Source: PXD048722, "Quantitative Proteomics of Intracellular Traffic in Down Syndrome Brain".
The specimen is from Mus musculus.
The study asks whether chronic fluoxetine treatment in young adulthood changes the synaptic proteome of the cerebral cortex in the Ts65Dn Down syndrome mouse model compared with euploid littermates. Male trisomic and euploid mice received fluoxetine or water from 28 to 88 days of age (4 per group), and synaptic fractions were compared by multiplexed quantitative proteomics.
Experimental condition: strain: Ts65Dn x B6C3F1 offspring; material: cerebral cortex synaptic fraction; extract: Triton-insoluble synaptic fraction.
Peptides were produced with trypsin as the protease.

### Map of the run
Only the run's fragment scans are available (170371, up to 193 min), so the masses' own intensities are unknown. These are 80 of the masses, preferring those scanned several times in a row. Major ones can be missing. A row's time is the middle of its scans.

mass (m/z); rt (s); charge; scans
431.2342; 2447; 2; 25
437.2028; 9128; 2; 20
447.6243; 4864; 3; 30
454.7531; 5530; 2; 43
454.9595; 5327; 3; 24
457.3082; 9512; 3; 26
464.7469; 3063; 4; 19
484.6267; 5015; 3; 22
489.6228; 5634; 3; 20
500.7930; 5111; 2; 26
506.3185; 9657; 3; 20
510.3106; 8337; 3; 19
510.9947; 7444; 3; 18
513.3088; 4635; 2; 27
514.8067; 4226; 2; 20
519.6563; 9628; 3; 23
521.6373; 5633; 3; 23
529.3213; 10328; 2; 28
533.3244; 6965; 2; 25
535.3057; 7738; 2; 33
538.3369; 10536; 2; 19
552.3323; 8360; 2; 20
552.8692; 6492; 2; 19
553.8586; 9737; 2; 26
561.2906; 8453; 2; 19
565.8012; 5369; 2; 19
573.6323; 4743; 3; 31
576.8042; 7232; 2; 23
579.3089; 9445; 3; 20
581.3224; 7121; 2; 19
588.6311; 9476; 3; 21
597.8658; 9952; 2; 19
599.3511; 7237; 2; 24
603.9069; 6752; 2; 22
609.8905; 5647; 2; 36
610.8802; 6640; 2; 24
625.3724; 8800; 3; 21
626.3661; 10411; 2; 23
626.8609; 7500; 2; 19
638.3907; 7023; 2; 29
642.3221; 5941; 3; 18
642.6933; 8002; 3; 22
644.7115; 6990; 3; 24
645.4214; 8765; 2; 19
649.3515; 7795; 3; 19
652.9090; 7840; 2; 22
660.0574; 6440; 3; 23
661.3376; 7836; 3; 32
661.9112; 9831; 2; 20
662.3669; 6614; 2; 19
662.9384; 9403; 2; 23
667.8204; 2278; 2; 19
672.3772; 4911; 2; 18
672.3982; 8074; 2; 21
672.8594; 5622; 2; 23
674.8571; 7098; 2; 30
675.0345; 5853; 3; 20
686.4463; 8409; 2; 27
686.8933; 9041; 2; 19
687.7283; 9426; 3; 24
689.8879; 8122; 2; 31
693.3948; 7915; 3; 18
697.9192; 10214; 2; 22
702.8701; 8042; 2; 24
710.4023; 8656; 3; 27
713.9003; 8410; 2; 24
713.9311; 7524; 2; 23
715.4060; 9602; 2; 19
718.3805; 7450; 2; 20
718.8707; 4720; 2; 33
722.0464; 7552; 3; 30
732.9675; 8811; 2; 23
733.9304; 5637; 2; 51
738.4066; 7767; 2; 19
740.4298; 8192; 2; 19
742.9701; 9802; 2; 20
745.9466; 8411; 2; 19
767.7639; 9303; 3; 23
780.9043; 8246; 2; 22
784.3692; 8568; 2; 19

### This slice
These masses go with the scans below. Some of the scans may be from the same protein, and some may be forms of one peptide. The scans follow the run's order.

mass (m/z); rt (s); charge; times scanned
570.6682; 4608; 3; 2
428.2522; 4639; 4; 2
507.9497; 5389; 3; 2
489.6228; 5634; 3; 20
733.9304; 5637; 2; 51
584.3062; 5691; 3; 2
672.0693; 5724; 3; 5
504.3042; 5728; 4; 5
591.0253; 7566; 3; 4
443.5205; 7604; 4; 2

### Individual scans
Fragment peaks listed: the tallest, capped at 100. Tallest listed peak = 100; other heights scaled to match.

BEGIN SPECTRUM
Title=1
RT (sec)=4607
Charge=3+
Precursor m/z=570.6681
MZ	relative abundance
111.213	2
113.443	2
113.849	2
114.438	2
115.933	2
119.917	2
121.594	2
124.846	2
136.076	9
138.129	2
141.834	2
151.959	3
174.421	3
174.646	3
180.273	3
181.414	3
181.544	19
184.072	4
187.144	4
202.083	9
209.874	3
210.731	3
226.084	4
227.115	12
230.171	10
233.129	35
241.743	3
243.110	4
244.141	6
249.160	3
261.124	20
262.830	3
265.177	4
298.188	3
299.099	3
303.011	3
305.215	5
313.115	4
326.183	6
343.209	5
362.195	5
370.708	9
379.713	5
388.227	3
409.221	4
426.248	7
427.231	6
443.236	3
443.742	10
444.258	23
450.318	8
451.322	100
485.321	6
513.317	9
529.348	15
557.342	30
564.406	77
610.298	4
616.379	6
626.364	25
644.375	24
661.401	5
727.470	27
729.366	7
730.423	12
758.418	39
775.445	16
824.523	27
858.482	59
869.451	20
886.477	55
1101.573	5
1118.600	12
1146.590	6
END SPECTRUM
Suggested sequence: SRVTLSNQPYIK[+304.2071] [near certain, 99%]
From: Thy-1 membrane glycoprotein (Thy1, P01831)
Fragment ions: 136.076: imm(Y), 184.072: internal SN-H2O, 202.083: internal SN, 227.115: b2-NH3, 233.129: internal PY-CO, 243.110: internal NQ, 244.141: b2, 261.124: internal PY, 305.215: whole tag, 326.183: b3-NH3, 343.209: b3, 370.708: b7-H2O++, 379.713: b7++, 426.248: b4-H2O, 427.231: b4-NH3, 443.742: b8++, 444.258: b4, 451.322: y1, 529.348: a5, 557.342: b5, 564.406: y2, 616.379: a6, 626.364: b6-H2O, 644.375: b6, 727.470: y3, 730.423: a7, 758.418: b7, 824.523: y4, 858.482: a8, 869.451: b8-NH3, 886.477: b8, 1118.600: a10, 1146.590: b10

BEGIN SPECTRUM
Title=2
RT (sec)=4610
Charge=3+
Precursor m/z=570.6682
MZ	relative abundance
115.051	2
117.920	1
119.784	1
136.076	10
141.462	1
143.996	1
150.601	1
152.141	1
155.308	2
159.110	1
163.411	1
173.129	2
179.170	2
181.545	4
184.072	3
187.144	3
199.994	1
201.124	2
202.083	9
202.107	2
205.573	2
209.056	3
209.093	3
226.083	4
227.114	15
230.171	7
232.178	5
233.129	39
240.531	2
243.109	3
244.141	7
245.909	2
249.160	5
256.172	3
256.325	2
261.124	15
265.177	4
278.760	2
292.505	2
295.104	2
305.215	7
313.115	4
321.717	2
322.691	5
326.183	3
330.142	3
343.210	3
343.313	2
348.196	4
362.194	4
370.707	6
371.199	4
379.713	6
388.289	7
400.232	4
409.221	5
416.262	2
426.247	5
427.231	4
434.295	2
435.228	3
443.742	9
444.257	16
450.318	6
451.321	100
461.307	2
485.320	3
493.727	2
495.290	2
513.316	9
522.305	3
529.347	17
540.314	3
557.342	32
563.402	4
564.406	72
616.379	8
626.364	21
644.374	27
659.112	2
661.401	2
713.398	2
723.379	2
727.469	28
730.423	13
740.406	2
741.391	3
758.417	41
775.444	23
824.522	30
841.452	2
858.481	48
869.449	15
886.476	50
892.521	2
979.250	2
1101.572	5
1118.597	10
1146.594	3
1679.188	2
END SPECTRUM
Same precursor as scan 1 and at about the same time. Shared peaks include that scan's b7++, b8, b8++, b10, y1, y2, y3 and y4.
Suggested sequence: SRVTLSNQPYIK[+304.2071] [near certain, 99%]
From: Thy-1 membrane glycoprotein (Thy1, P01831)
Fragment ions: 136.076: imm(Y), 173.129: internal VT-CO, 184.072: internal SN-H2O, 201.124: internal VT, 202.083: internal SN, 227.114: b2-NH3, 233.129: internal PY-CO, 243.109: internal NQ, 244.141: b2, 261.124: internal PY, 305.215: whole tag, 322.691: b6++, 326.183: b3-NH3, 330.142: internal SNQ, 343.210: b3, 370.707: b7-H2O++, 371.199: b7-NH3++, 379.713: b7++, 416.262: a4, 426.247: b4-H2O, 427.231: b4-NH3, 434.295: y1-NH3, 435.228: b8-NH3++, 443.742: b8++, 444.257: b4, 451.321: y1, 529.347: a5, 540.314: b5-NH3, 557.342: b5, 564.406: y2, 616.379: a6, 626.364: b6-H2O, 644.374: b6, 727.469: y3, 730.423: a7, 740.406: b7-H2O, 741.391: b7-NH3, 758.417: b7, 824.522: y4, 858.481: a8, 869.449: b8-NH3, 886.476: b8, 1118.597: a10, 1146.594: b10

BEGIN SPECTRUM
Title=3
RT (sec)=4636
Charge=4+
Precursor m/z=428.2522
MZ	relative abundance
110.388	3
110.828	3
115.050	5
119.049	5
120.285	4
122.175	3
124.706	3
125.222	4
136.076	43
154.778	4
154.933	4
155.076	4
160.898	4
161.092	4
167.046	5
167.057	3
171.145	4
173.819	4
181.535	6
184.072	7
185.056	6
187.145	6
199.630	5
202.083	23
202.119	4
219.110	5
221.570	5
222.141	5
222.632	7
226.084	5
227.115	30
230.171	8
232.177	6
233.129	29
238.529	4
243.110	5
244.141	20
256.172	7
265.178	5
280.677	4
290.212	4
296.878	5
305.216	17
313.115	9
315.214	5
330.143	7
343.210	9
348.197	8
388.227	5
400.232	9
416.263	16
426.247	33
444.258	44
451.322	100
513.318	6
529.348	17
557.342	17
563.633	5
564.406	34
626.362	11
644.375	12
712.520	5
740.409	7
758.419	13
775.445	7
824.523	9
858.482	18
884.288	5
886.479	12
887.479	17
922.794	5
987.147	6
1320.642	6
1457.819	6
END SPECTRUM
The same neutral mass as scan 1, in a different charge state and at about the same time. Recurring here: scan 1's b4, b5, b6, b7, b8, y1, y2 and y4.
Suggested sequence: SRVTLSNQPYIK[+304.2071] [near certain, 99%]
From: Thy-1 membrane glycoprotein (Thy1, P01831)
Fragment ions: 136.076: imm(Y), 184.072: internal SN-H2O, 202.083: internal SN, 222.632: b4++, 227.115: b2-NH3, 243.110: internal NQ, 244.141: b2, 305.216: whole tag, 315.214: a3, 330.143: internal SNQ, 343.210: b3, 416.263: a4, 426.247: b4-H2O, 444.258: b4, 451.322: y1, 529.348: a5, 557.342: b5, 564.406: y2, 626.362: b6-H2O, 644.375: b6, 740.409: b7-H2O, 758.419: b7, 824.523: y4, 858.482: a8, 886.479: b8

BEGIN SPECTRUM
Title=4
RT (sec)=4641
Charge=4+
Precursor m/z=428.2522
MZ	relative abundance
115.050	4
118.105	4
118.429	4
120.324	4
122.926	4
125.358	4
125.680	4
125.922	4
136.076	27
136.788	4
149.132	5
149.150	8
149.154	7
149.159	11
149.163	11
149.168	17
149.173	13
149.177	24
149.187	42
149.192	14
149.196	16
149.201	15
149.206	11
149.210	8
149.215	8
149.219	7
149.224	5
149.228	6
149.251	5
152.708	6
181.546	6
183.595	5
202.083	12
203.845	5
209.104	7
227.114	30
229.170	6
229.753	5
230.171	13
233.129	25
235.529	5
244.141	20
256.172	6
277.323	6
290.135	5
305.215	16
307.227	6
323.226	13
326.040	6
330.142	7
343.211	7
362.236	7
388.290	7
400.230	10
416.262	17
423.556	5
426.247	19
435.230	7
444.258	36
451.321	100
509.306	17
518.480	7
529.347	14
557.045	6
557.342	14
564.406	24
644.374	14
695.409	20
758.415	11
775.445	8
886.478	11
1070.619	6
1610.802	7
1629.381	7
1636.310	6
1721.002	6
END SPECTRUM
Same precursor as scan 3 and at about the same time. Shared peaks include scan 3's b3, b4, b5, b6, b7, b8, y1 and y2.
Suggested sequence: SRVTLSNQPYIK[+304.2071] [near certain, 99%]
From: Thy-1 membrane glycoprotein (Thy1, P01831)
Fragment ions: 136.076: imm(Y), 227.114: b2-NH3, 244.141: b2, 305.215: whole tag, 330.142: internal SNQ, 343.211: b3, 416.262: a4, 426.247: b4-H2O, 435.230: b8-NH3++, 444.258: b4, 451.321: y1, 529.347: a5, 557.342: b5, 564.406: y2, 644.374: b6, 758.415: b7, 886.478: b8

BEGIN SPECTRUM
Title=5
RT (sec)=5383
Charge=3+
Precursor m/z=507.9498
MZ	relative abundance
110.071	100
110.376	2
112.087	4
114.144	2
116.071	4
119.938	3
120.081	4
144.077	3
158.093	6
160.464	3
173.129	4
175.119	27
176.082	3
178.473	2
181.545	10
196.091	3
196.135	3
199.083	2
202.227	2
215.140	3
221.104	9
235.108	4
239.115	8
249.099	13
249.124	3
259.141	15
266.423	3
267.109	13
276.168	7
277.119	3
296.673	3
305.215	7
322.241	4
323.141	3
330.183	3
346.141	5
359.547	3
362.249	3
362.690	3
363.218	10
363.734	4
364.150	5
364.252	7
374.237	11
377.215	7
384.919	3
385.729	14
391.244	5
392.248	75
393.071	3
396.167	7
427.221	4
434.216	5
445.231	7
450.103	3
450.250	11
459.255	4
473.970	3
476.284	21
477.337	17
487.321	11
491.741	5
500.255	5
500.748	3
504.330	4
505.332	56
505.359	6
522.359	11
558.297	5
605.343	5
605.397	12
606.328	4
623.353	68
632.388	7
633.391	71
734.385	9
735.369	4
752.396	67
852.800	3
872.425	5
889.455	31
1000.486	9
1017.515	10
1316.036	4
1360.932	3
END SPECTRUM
Suggested sequence: [+304.2071]-SIQHEFSLTR [near certain, 99%]
From: Thy-1 membrane glycoprotein (Thy1, P01831)
Fragment ions: 110.071: imm(H), 112.087: imm(R-NH3), 120.081: imm(F), 158.093: y1-NH3, 175.119: y1, 215.140: internal LT, 235.108: internal FS, 239.115: internal HE-CO, 249.099: internal HE-H2O, 249.124: internal EF-CO, 259.141: y2-NH3, 267.109: internal HE, 276.168: y2, 277.119: internal EF, 305.215: whole tag, 346.141: internal EFS-H2O, 364.150: internal EFS, 364.252: a1, 377.215: b4-NH3++, 385.729: b4++, 392.248: b1, 445.231: y7++, 450.250: b5++, 459.255: y4-NH3, 476.284: y4, 477.337: a2, 487.321: b2-H2O, 500.255: y8-H2O++, 500.748: y8-NH3++, 505.332: b2, 558.297: b7-H2O++, 605.343: y5-H2O, 605.397: a3, 606.328: y5-NH3, 623.353: y5, 633.391: b3, 734.385: y6-H2O, 735.369: y6-NH3, 752.396: y6, 872.425: y7-NH3, 889.455: y7, 1000.486: y8-NH3, 1017.515: y8

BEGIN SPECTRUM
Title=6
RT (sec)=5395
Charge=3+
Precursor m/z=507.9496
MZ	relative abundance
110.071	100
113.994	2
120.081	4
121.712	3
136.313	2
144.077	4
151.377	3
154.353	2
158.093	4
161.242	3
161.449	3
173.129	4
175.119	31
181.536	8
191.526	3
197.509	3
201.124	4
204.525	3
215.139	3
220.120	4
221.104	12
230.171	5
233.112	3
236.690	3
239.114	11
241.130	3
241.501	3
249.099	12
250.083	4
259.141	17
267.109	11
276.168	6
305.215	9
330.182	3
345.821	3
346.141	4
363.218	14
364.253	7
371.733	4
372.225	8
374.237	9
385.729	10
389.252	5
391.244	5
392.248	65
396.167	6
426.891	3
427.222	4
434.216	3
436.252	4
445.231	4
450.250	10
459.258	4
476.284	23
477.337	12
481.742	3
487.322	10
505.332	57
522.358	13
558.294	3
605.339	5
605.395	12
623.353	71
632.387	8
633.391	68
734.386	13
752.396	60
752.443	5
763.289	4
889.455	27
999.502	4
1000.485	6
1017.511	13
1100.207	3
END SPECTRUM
Same precursor as scan 5 and at about the same time. Recurring here: scan 5's y1, y2, y4, y5, y6, y7, y7++ and y8.
Suggested sequence: [+304.2071]-SIQHEFSLTR [near certain, 99%]
From: Thy-1 membrane glycoprotein (Thy1, P01831)
Fragment ions: 110.071: imm(H), 120.081: imm(F), 158.093: y1-NH3, 173.129: internal SL-CO, 175.119: y1, 201.124: internal SL, 215.139: internal LT, 239.114: internal HE-CO, 249.099: internal HE-H2O, 259.141: y2-NH3, 267.109: internal HE, 276.168: y2, 305.215: whole tag, 364.253: a1, 372.225: y3-NH3, 385.729: b4++, 389.252: y3, 392.248: b1, 445.231: y7++, 450.250: b5++, 459.258: y4-NH3, 476.284: y4, 477.337: a2, 487.322: b2-H2O, 505.332: b2, 558.294: b7-H2O++, 605.339: y5-H2O, 605.395: a3, 623.353: y5, 633.391: b3, 734.386: y6-H2O, 752.396: y6, 752.443: b4-H2O, 889.455: y7, 999.502: y8-H2O, 1000.485: y8-NH3, 1017.511: y8

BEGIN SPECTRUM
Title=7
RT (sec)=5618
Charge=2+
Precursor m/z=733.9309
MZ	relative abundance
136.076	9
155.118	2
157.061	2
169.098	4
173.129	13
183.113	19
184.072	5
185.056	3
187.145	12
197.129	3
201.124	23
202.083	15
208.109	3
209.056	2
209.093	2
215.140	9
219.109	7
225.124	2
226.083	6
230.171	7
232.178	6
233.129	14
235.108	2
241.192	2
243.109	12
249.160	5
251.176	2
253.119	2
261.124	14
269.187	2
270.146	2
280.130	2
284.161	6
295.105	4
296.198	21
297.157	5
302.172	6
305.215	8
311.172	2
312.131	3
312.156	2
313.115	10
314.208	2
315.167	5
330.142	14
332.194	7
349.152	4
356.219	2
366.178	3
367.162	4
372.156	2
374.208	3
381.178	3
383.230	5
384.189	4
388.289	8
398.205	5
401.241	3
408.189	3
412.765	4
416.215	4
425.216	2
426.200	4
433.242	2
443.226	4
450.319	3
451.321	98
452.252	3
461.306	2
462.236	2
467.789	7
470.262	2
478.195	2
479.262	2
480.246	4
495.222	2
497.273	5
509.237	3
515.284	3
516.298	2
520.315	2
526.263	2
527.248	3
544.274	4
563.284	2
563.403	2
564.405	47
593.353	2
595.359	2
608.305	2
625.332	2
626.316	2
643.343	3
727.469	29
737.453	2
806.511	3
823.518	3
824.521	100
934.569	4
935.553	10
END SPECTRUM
Relative to scan 3, the neutral mass is about 243.13 Da lighter. Recurring here: scan 3's y1, y2 and y4. Moved by the same mass: that scan's b4 to 201.124 (b2 here), b5 to 314.208 (b3 here), b6 to 401.241 (b4 here), b7 to 515.284 (b5 here), b8 to 643.343 (b6 here).
Suggested sequence: VTLSNQPYIK[+304.2071] [near certain, 99%]
From: Thy-1 membrane glycoprotein (Thy1, P01831)
Fragment ions: 136.076: imm(Y), 173.129: a2, 183.113: b2-H2O, 184.072: internal SN-H2O, 187.145: internal TL-CO, 197.129: internal TL-H2O, 201.124: b2, 202.083: internal SN, 215.140: internal TL, 233.129: internal PY-CO, 243.109: internal NQ, 261.124: internal PY, 284.161: internal TLS-H2O, 296.198: b3-H2O, 297.157: internal LSN-H2O, 302.172: internal TLS, 305.215: whole tag, 312.131: internal SNQ-H2O, 314.208: b3, 315.167: internal LSN, 330.142: internal SNQ, 374.208: internal PYI, 383.230: b4-H2O, 401.241: b4, 416.215: internal TLSN, 443.226: internal LSNQ, 451.321: y1, 497.273: b5-H2O, 515.284: b5, 564.405: y2, 625.332: b6-H2O, 626.316: b6-NH3, 643.343: b6, 727.469: y3, 806.511: y4-H2O, 824.521: y4, 935.553: y5-NH3

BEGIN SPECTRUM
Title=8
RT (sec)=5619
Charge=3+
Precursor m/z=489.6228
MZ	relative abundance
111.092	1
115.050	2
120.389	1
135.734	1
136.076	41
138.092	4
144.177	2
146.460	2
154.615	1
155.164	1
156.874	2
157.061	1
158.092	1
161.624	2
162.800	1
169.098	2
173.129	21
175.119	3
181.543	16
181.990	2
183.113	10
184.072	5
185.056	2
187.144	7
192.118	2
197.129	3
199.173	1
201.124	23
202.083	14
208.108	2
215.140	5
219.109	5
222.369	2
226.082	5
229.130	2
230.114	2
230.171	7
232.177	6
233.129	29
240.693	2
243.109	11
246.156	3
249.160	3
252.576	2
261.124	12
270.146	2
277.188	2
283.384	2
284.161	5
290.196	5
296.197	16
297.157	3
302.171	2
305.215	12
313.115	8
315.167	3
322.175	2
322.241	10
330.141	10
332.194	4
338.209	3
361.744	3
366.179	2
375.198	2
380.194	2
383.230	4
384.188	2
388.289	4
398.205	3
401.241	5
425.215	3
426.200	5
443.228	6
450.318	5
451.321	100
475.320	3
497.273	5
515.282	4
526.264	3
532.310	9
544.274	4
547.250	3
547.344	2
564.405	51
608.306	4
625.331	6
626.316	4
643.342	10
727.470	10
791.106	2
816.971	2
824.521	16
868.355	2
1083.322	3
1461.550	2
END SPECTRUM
Same neutral mass as scan 7, in a different charge state and at about the same time. The peaks in common include that scan's b2, b4, b5, b6, y1, y2, y3 and y4.
Suggested sequence: VTLSNQPYIK[+304.2071] [near certain, 99%]
From: Thy-1 membrane glycoprotein (Thy1, P01831)
Fragment ions: 136.076: imm(Y), 173.129: a2, 183.113: b2-H2O, 184.072: internal SN-H2O, 187.144: internal TL-CO, 197.129: internal TL-H2O, 201.124: b2, 202.083: internal SN, 215.140: internal TL, 233.129: internal PY-CO, 243.109: internal NQ, 261.124: internal PY, 284.161: internal TLS-H2O, 296.197: b3-H2O, 297.157: internal LSN-H2O, 302.171: internal TLS, 305.215: whole tag, 315.167: internal LSN, 330.141: internal SNQ, 383.230: b4-H2O, 401.241: b4, 443.228: internal LSNQ, 451.321: y1, 497.273: b5-H2O, 515.282: b5, 564.405: y2, 625.331: b6-H2O, 626.316: b6-NH3, 643.342: b6, 727.470: y3, 824.521: y4

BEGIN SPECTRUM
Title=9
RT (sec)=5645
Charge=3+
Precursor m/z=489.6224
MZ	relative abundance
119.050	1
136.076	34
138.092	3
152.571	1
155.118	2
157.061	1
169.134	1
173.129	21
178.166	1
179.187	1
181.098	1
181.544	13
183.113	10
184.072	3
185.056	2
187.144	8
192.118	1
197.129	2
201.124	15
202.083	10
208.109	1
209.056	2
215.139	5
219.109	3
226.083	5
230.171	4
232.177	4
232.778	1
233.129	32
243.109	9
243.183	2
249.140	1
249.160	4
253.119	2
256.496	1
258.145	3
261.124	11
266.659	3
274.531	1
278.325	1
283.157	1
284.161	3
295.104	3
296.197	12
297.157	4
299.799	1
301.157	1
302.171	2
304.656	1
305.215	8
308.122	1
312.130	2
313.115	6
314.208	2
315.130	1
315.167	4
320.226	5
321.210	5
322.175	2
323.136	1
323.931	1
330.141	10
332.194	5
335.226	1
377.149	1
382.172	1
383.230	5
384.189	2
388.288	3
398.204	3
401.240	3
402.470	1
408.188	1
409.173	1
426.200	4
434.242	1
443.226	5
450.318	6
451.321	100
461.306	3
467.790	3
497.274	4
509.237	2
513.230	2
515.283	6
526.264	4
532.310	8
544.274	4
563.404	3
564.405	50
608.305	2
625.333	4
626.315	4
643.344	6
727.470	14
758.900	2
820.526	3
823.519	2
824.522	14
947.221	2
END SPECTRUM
Same precursor as scan 8 and at about the same time. Shared peaks include scan 8's b2, b4, b5, b6, y1, y2, y3 and y4.
Suggested sequence: VTLSNQPYIK[+304.2071] [near certain, 99%]
From: Thy-1 membrane glycoprotein (Thy1, P01831)
Fragment ions: 136.076: imm(Y), 173.129: a2, 183.113: b2-H2O, 184.072: internal SN-H2O, 187.144: internal TL-CO, 197.129: internal TL-H2O, 201.124: b2, 202.083: internal SN, 215.139: internal TL, 233.129: internal PY-CO, 243.109: internal NQ, 261.124: internal PY, 284.161: internal TLS-H2O, 296.197: b3-H2O, 297.157: internal LSN-H2O, 302.171: internal TLS, 305.215: whole tag, 312.130: internal SNQ-H2O, 314.208: b3, 315.167: internal LSN, 330.141: internal SNQ, 383.230: b4-H2O, 401.240: b4, 443.226: internal LSNQ, 451.321: y1, 497.274: b5-H2O, 515.283: b5, 564.405: y2, 625.333: b6-H2O, 626.315: b6-NH3, 643.344: b6, 727.470: y3, 824.522: y4

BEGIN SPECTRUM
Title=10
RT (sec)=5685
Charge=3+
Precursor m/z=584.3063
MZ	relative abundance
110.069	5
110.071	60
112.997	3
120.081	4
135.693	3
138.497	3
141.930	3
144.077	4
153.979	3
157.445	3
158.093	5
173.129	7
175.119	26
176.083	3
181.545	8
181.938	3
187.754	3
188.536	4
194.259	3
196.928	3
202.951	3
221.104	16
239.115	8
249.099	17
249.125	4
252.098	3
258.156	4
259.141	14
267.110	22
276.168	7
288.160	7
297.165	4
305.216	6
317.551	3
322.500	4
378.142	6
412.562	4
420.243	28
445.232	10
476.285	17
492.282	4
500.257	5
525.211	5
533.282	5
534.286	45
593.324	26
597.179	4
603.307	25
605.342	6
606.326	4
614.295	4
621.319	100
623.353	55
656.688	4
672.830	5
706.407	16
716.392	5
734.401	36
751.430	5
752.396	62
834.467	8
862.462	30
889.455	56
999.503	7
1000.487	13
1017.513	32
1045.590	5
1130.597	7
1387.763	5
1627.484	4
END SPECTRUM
Against scan 5, this peptide measures about 229.07 Da heavier. Shared peaks include scan 5's y1, y2, y4, y5, y6, y7, y7++ and y8. Shifted by that mass: that scan's b1 to 621.319 (b3 here), b2 to 734.401 (b4 here), b3 to 862.462 (b5 here).
Suggested sequence: [+304.2071]-DNSIQHEFSLTR [near certain, 99%]
From: Thy-1 membrane glycoprotein (Thy1, P01831)
Fragment ions: 110.071: imm(H), 120.081: imm(F), 158.093: y1-NH3, 175.119: y1, 239.115: internal HE-CO, 249.099: internal HE-H2O, 258.156: y2-H2O, 259.141: y2-NH3, 267.110: internal HE, 276.168: y2, 305.216: whole tag, 420.243: b1, 445.232: y7++, 476.285: y4, 534.286: b2, 593.324: a3, 603.307: b3-H2O, 605.342: y5-H2O, 606.326: y5-NH3, 621.319: b3, 623.353: y5, 672.830: b9-H2O++, 706.407: a4, 716.392: b4-H2O, 734.401: b4, 752.396: y6, 834.467: a5, 862.462: b5, 889.455: y7, 1000.487: y8-NH3, 1017.513: y8, 1130.597: y9

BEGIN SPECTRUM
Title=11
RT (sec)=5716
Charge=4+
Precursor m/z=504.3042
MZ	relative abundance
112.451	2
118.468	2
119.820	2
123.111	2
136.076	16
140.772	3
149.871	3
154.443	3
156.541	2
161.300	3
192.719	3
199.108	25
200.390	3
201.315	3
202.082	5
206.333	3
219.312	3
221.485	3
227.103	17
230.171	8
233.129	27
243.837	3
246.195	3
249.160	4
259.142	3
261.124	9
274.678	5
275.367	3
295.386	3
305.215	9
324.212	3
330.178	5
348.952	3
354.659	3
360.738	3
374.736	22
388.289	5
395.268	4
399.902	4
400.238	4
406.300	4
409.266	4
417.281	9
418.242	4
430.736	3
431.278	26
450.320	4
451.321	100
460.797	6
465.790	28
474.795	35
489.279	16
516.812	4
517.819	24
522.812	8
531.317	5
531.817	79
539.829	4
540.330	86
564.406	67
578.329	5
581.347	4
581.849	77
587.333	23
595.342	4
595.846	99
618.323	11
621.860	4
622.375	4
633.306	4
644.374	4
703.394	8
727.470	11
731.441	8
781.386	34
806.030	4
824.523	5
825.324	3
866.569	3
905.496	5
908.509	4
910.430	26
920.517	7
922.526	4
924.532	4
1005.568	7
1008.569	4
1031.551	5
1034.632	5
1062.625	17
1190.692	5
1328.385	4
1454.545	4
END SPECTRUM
Compared with scan 2, the neutral mass is about 304.20 Da heavier. Shared peaks include scan 2's y1, y2, y3 and y4. Moved by the same mass, divided by the ion's charge: that scan's b6++ to 474.795, b7 to 1062.625, b7++ to 531.817, b8 to 1190.692, b8++ to 595.846.
Suggested sequence: [+304.2071]-SRVTLSNQPYIK[+304.2071] [near certain, 99%]
From: Thy-1 membrane glycoprotein (Thy1, P01831)
Fragment ions: 136.076: imm(Y), 202.082: internal SN, 233.129: internal PY-CO, 261.124: internal PY, 274.678: b2++, 305.215: whole tag, 324.212: b3++, 374.736: b4++, 431.278: b5++, 451.321: y1, 465.790: b6-H2O++, 474.795: b6++, 522.812: b7-H2O++, 531.817: b7++, 564.406: y2, 587.333: b8-NH3++, 595.846: b8++, 644.374: b9++, 727.470: y3, 731.441: b4-NH3, 824.523: y4, 1034.632: a7, 1062.625: b7, 1190.692: b8

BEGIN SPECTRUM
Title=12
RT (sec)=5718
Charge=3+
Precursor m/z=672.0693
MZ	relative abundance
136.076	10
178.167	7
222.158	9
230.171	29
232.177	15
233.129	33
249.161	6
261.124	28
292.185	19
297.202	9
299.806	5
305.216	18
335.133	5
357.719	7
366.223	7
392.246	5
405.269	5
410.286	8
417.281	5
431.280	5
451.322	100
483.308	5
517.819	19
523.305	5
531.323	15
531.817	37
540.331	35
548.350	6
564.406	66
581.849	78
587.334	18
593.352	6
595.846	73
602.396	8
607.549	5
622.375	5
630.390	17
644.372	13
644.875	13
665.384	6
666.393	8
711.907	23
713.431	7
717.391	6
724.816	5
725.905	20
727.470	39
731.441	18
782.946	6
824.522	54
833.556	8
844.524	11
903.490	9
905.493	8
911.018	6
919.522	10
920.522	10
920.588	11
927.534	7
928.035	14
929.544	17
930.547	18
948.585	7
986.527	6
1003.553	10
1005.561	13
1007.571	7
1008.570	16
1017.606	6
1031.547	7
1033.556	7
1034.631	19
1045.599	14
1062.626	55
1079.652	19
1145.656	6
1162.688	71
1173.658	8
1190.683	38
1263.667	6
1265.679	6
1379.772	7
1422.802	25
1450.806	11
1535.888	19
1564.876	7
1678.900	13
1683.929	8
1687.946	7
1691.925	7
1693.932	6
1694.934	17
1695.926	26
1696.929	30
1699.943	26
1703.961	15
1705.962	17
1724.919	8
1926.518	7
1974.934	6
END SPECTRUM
The same neutral mass as scan 11, at another charge and at about the same time. The peaks in common include scan 11's b7++, b8, b8++, b9++, y1, y2, y3 and y4.
Suggested sequence: [+304.2071]-SRVTLSNQPYIK[+304.2071] [near certain, 99%]
From: Thy-1 membrane glycoprotein (Thy1, P01831)
Fragment ions: 136.076: imm(Y), 233.129: internal PY-CO, 261.124: internal PY, 305.216: whole tag, 366.223: b4-NH3++, 392.246: b1, 431.280: b5++, 451.322: y1, 523.305: b7-NH3++, 531.323: b2-NH3, 531.817: b7++, 548.350: b2, 564.406: y2, 587.334: b8-NH3++, 595.846: b8++, 630.390: b3-NH3, 644.372: b9++, 644.875: b9++ isotope, 666.393: precursor-NH3+++, 717.391: b10-NH3++, 725.905: b10++, 727.470: y3, 731.441: b4-NH3, 824.522: y4, 844.524: b5-NH3, 920.588: a6, 948.585: b6, 1034.631: a7, 1045.599: b7-NH3, 1062.626: b7, 1162.688: a8, 1173.658: b8-NH3, 1190.683: b8, 1422.802: a10, 1450.806: b10

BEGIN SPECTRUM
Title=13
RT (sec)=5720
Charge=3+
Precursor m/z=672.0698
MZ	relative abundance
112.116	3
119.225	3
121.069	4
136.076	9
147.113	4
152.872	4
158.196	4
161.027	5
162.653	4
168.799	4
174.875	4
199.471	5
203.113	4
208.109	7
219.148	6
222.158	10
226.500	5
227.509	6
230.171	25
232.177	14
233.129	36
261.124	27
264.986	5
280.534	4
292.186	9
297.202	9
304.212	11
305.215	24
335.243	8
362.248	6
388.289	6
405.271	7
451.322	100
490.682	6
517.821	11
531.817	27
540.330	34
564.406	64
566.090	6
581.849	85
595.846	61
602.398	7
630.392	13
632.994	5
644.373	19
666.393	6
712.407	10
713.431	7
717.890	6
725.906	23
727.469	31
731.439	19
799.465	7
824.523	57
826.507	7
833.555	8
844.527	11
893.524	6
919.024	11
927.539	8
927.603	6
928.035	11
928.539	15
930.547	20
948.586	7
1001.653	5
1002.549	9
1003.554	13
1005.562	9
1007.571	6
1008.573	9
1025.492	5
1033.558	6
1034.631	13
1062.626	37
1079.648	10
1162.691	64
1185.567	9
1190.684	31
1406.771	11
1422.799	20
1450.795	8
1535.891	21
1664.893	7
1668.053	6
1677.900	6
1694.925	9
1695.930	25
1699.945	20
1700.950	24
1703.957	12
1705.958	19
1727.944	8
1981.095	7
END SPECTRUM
Same neutral mass as scan 11, at another charge and at about the same time. Shared peaks include that scan's b7++, b8, b8++, b9++, y1, y2, y3 and y4.
Suggested sequence: [+304.2071]-SRVTLSNQPYIK[+304.2071] [near certain, 99%]
From: Thy-1 membrane glycoprotein (Thy1, P01831)
Fragment ions: 136.076: imm(Y), 305.215: whole tag, 451.322: y1, 531.817: b7++, 564.406: y2, 595.846: b8++, 630.392: b3-NH3, 644.373: b9++, 666.393: precursor-NH3+++, 725.906: b10++, 727.469: y3, 731.439: b4-NH3, 824.523: y4, 844.527: b5-NH3, 948.586: b6, 1034.631: a7, 1062.626: b7, 1162.691: a8, 1190.684: b8, 1422.799: a10, 1450.795: b10

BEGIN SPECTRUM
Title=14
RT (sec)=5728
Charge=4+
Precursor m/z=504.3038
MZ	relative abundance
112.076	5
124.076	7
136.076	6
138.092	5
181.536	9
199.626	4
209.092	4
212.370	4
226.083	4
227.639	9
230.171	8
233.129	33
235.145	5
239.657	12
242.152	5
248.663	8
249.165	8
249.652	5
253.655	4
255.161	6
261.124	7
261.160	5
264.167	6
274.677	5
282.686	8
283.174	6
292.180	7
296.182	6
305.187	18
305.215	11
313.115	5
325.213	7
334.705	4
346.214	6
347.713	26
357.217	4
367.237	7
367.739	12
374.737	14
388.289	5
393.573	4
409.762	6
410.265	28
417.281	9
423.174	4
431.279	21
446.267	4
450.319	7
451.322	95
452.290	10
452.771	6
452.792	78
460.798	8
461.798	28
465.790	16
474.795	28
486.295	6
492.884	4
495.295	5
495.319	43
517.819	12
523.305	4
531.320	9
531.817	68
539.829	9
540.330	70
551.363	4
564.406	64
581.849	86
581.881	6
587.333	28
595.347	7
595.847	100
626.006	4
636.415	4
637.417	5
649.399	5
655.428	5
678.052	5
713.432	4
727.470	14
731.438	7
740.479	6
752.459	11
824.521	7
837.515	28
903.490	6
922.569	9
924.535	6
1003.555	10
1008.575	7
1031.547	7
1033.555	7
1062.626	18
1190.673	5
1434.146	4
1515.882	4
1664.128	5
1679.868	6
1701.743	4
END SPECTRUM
The same neutral mass as scan 12, at another charge and at about the same time. Recurring here: scan 12's b5++, b7, b7++, b8++, y1, y2, y3 and y4.
Suggested sequence: [+304.2071]-SRVTLSNQPYIK[+304.2071] [near certain, 99%]
From: Thy-1 membrane glycoprotein (Thy1, P01831)
Fragment ions: 136.076: imm(Y), 274.677: b2++, 305.215: whole tag, 374.737: b4++, 431.279: b5++, 451.322: y1, 465.790: b6-H2O++, 474.795: b6++, 523.305: b7-NH3++, 531.320: b2-NH3, 531.817: b7++, 564.406: y2, 587.333: b8-NH3++, 595.847: b8++, 727.470: y3, 731.438: b4-NH3, 824.521: y4, 1062.626: b7

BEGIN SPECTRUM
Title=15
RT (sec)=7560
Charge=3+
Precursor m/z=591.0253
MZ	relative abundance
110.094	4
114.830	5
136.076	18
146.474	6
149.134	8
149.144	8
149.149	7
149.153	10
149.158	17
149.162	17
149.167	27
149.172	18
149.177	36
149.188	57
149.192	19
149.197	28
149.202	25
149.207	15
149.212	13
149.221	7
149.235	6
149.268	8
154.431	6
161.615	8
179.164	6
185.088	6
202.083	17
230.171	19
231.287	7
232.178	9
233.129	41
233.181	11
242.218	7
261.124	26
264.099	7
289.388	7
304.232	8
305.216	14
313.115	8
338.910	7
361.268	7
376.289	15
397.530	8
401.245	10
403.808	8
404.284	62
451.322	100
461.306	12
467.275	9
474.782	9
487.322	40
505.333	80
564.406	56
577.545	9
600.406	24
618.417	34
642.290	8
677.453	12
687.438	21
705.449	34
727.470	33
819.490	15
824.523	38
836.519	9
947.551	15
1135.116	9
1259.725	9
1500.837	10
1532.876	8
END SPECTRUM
Compared with scan 7, the neutral mass is about 304.21 Da heavier. Shared peaks include that scan's y1, y2, y3 and y4. Shifted by that mass: that scan's b2 to 505.333, b3 to 618.417, b4 to 705.449, b5 to 819.490, b6 to 947.551.
Suggested sequence: [+304.2071]-VTLSNQPYIK[+304.2071] [near certain, 99%]
From: Thy-1 membrane glycoprotein (Thy1, P01831)
Fragment ions: 136.076: imm(Y), 202.083: internal SN, 233.129: internal PY-CO, 261.124: internal PY, 305.216: whole tag, 376.289: a1, 404.284: b1, 451.322: y1, 487.322: b2-H2O, 505.333: b2, 564.406: y2, 600.406: b3-H2O, 618.417: b3, 677.453: a4, 687.438: b4-H2O, 705.449: b4, 727.470: y3, 819.490: b5, 824.523: y4, 947.551: b6

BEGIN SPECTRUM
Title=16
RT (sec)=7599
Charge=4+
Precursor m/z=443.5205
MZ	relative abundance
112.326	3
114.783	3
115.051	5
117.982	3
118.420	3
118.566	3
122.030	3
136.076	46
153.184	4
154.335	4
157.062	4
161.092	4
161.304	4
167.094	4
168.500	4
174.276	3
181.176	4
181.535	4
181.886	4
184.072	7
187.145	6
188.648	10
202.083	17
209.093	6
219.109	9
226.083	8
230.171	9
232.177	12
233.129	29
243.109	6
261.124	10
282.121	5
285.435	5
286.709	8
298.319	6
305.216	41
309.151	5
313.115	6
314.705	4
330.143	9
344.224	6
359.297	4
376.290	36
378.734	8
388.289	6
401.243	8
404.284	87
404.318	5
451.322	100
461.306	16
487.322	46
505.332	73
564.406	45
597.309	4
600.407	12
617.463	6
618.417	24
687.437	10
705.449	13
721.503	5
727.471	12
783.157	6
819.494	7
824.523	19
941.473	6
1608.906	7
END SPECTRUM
The same neutral mass as scan 15, in a different charge state. Shared peaks include that scan's b2, b3, b4, b5, y1, y2, y3 and y4.
Suggested sequence: [+304.2071]-VTLSNQPYIK[+304.2071] [near certain, 99%]
From: Thy-1 membrane glycoprotein (Thy1, P01831)
Fragment ions: 136.076: imm(Y), 184.072: internal SN-H2O, 202.083: internal SN, 233.129: internal PY-CO, 243.109: internal NQ, 261.124: internal PY, 305.216: whole tag, 330.143: internal SNQ, 376.290: a1, 404.284: b1, 451.322: y1, 487.322: b2-H2O, 505.332: b2, 564.406: y2, 600.407: b3-H2O, 618.417: b3, 687.437: b4-H2O, 705.449: b4, 727.471: y3, 819.494: b5, 824.523: y4

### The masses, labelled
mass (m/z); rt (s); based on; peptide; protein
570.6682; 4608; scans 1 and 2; SRVTLSNQPYIK[+304.2071]; Thy1
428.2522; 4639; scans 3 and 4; SRVTLSNQPYIK[+304.2071]; Thy1
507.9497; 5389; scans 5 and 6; [+304.2071]-SIQHEFSLTR; Thy1
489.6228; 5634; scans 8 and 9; VTLSNQPYIK[+304.2071]; Thy1
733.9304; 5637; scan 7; VTLSNQPYIK[+304.2071]; Thy1
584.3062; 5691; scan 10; [+304.2071]-DNSIQHEFSLTR; Thy1
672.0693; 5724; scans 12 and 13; [+304.2071]-SRVTLSNQPYIK[+304.2071]; Thy1
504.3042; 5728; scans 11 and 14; [+304.2071]-SRVTLSNQPYIK[+304.2071]; Thy1
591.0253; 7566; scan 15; [+304.2071]-VTLSNQPYIK[+304.2071]; Thy1
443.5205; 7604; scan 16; [+304.2071]-VTLSNQPYIK[+304.2071]; Thy1

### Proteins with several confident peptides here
- Scans 1, 2, 3, 4, 5, 6, 7, 8, 9, 10, 11, 12, 13, 14, 15 and 16: 4 peptides of Thy-1 membrane glycoprotein (Thy1, P01831). These scans cover residues 46-57 and 77-88 of its 162 residues.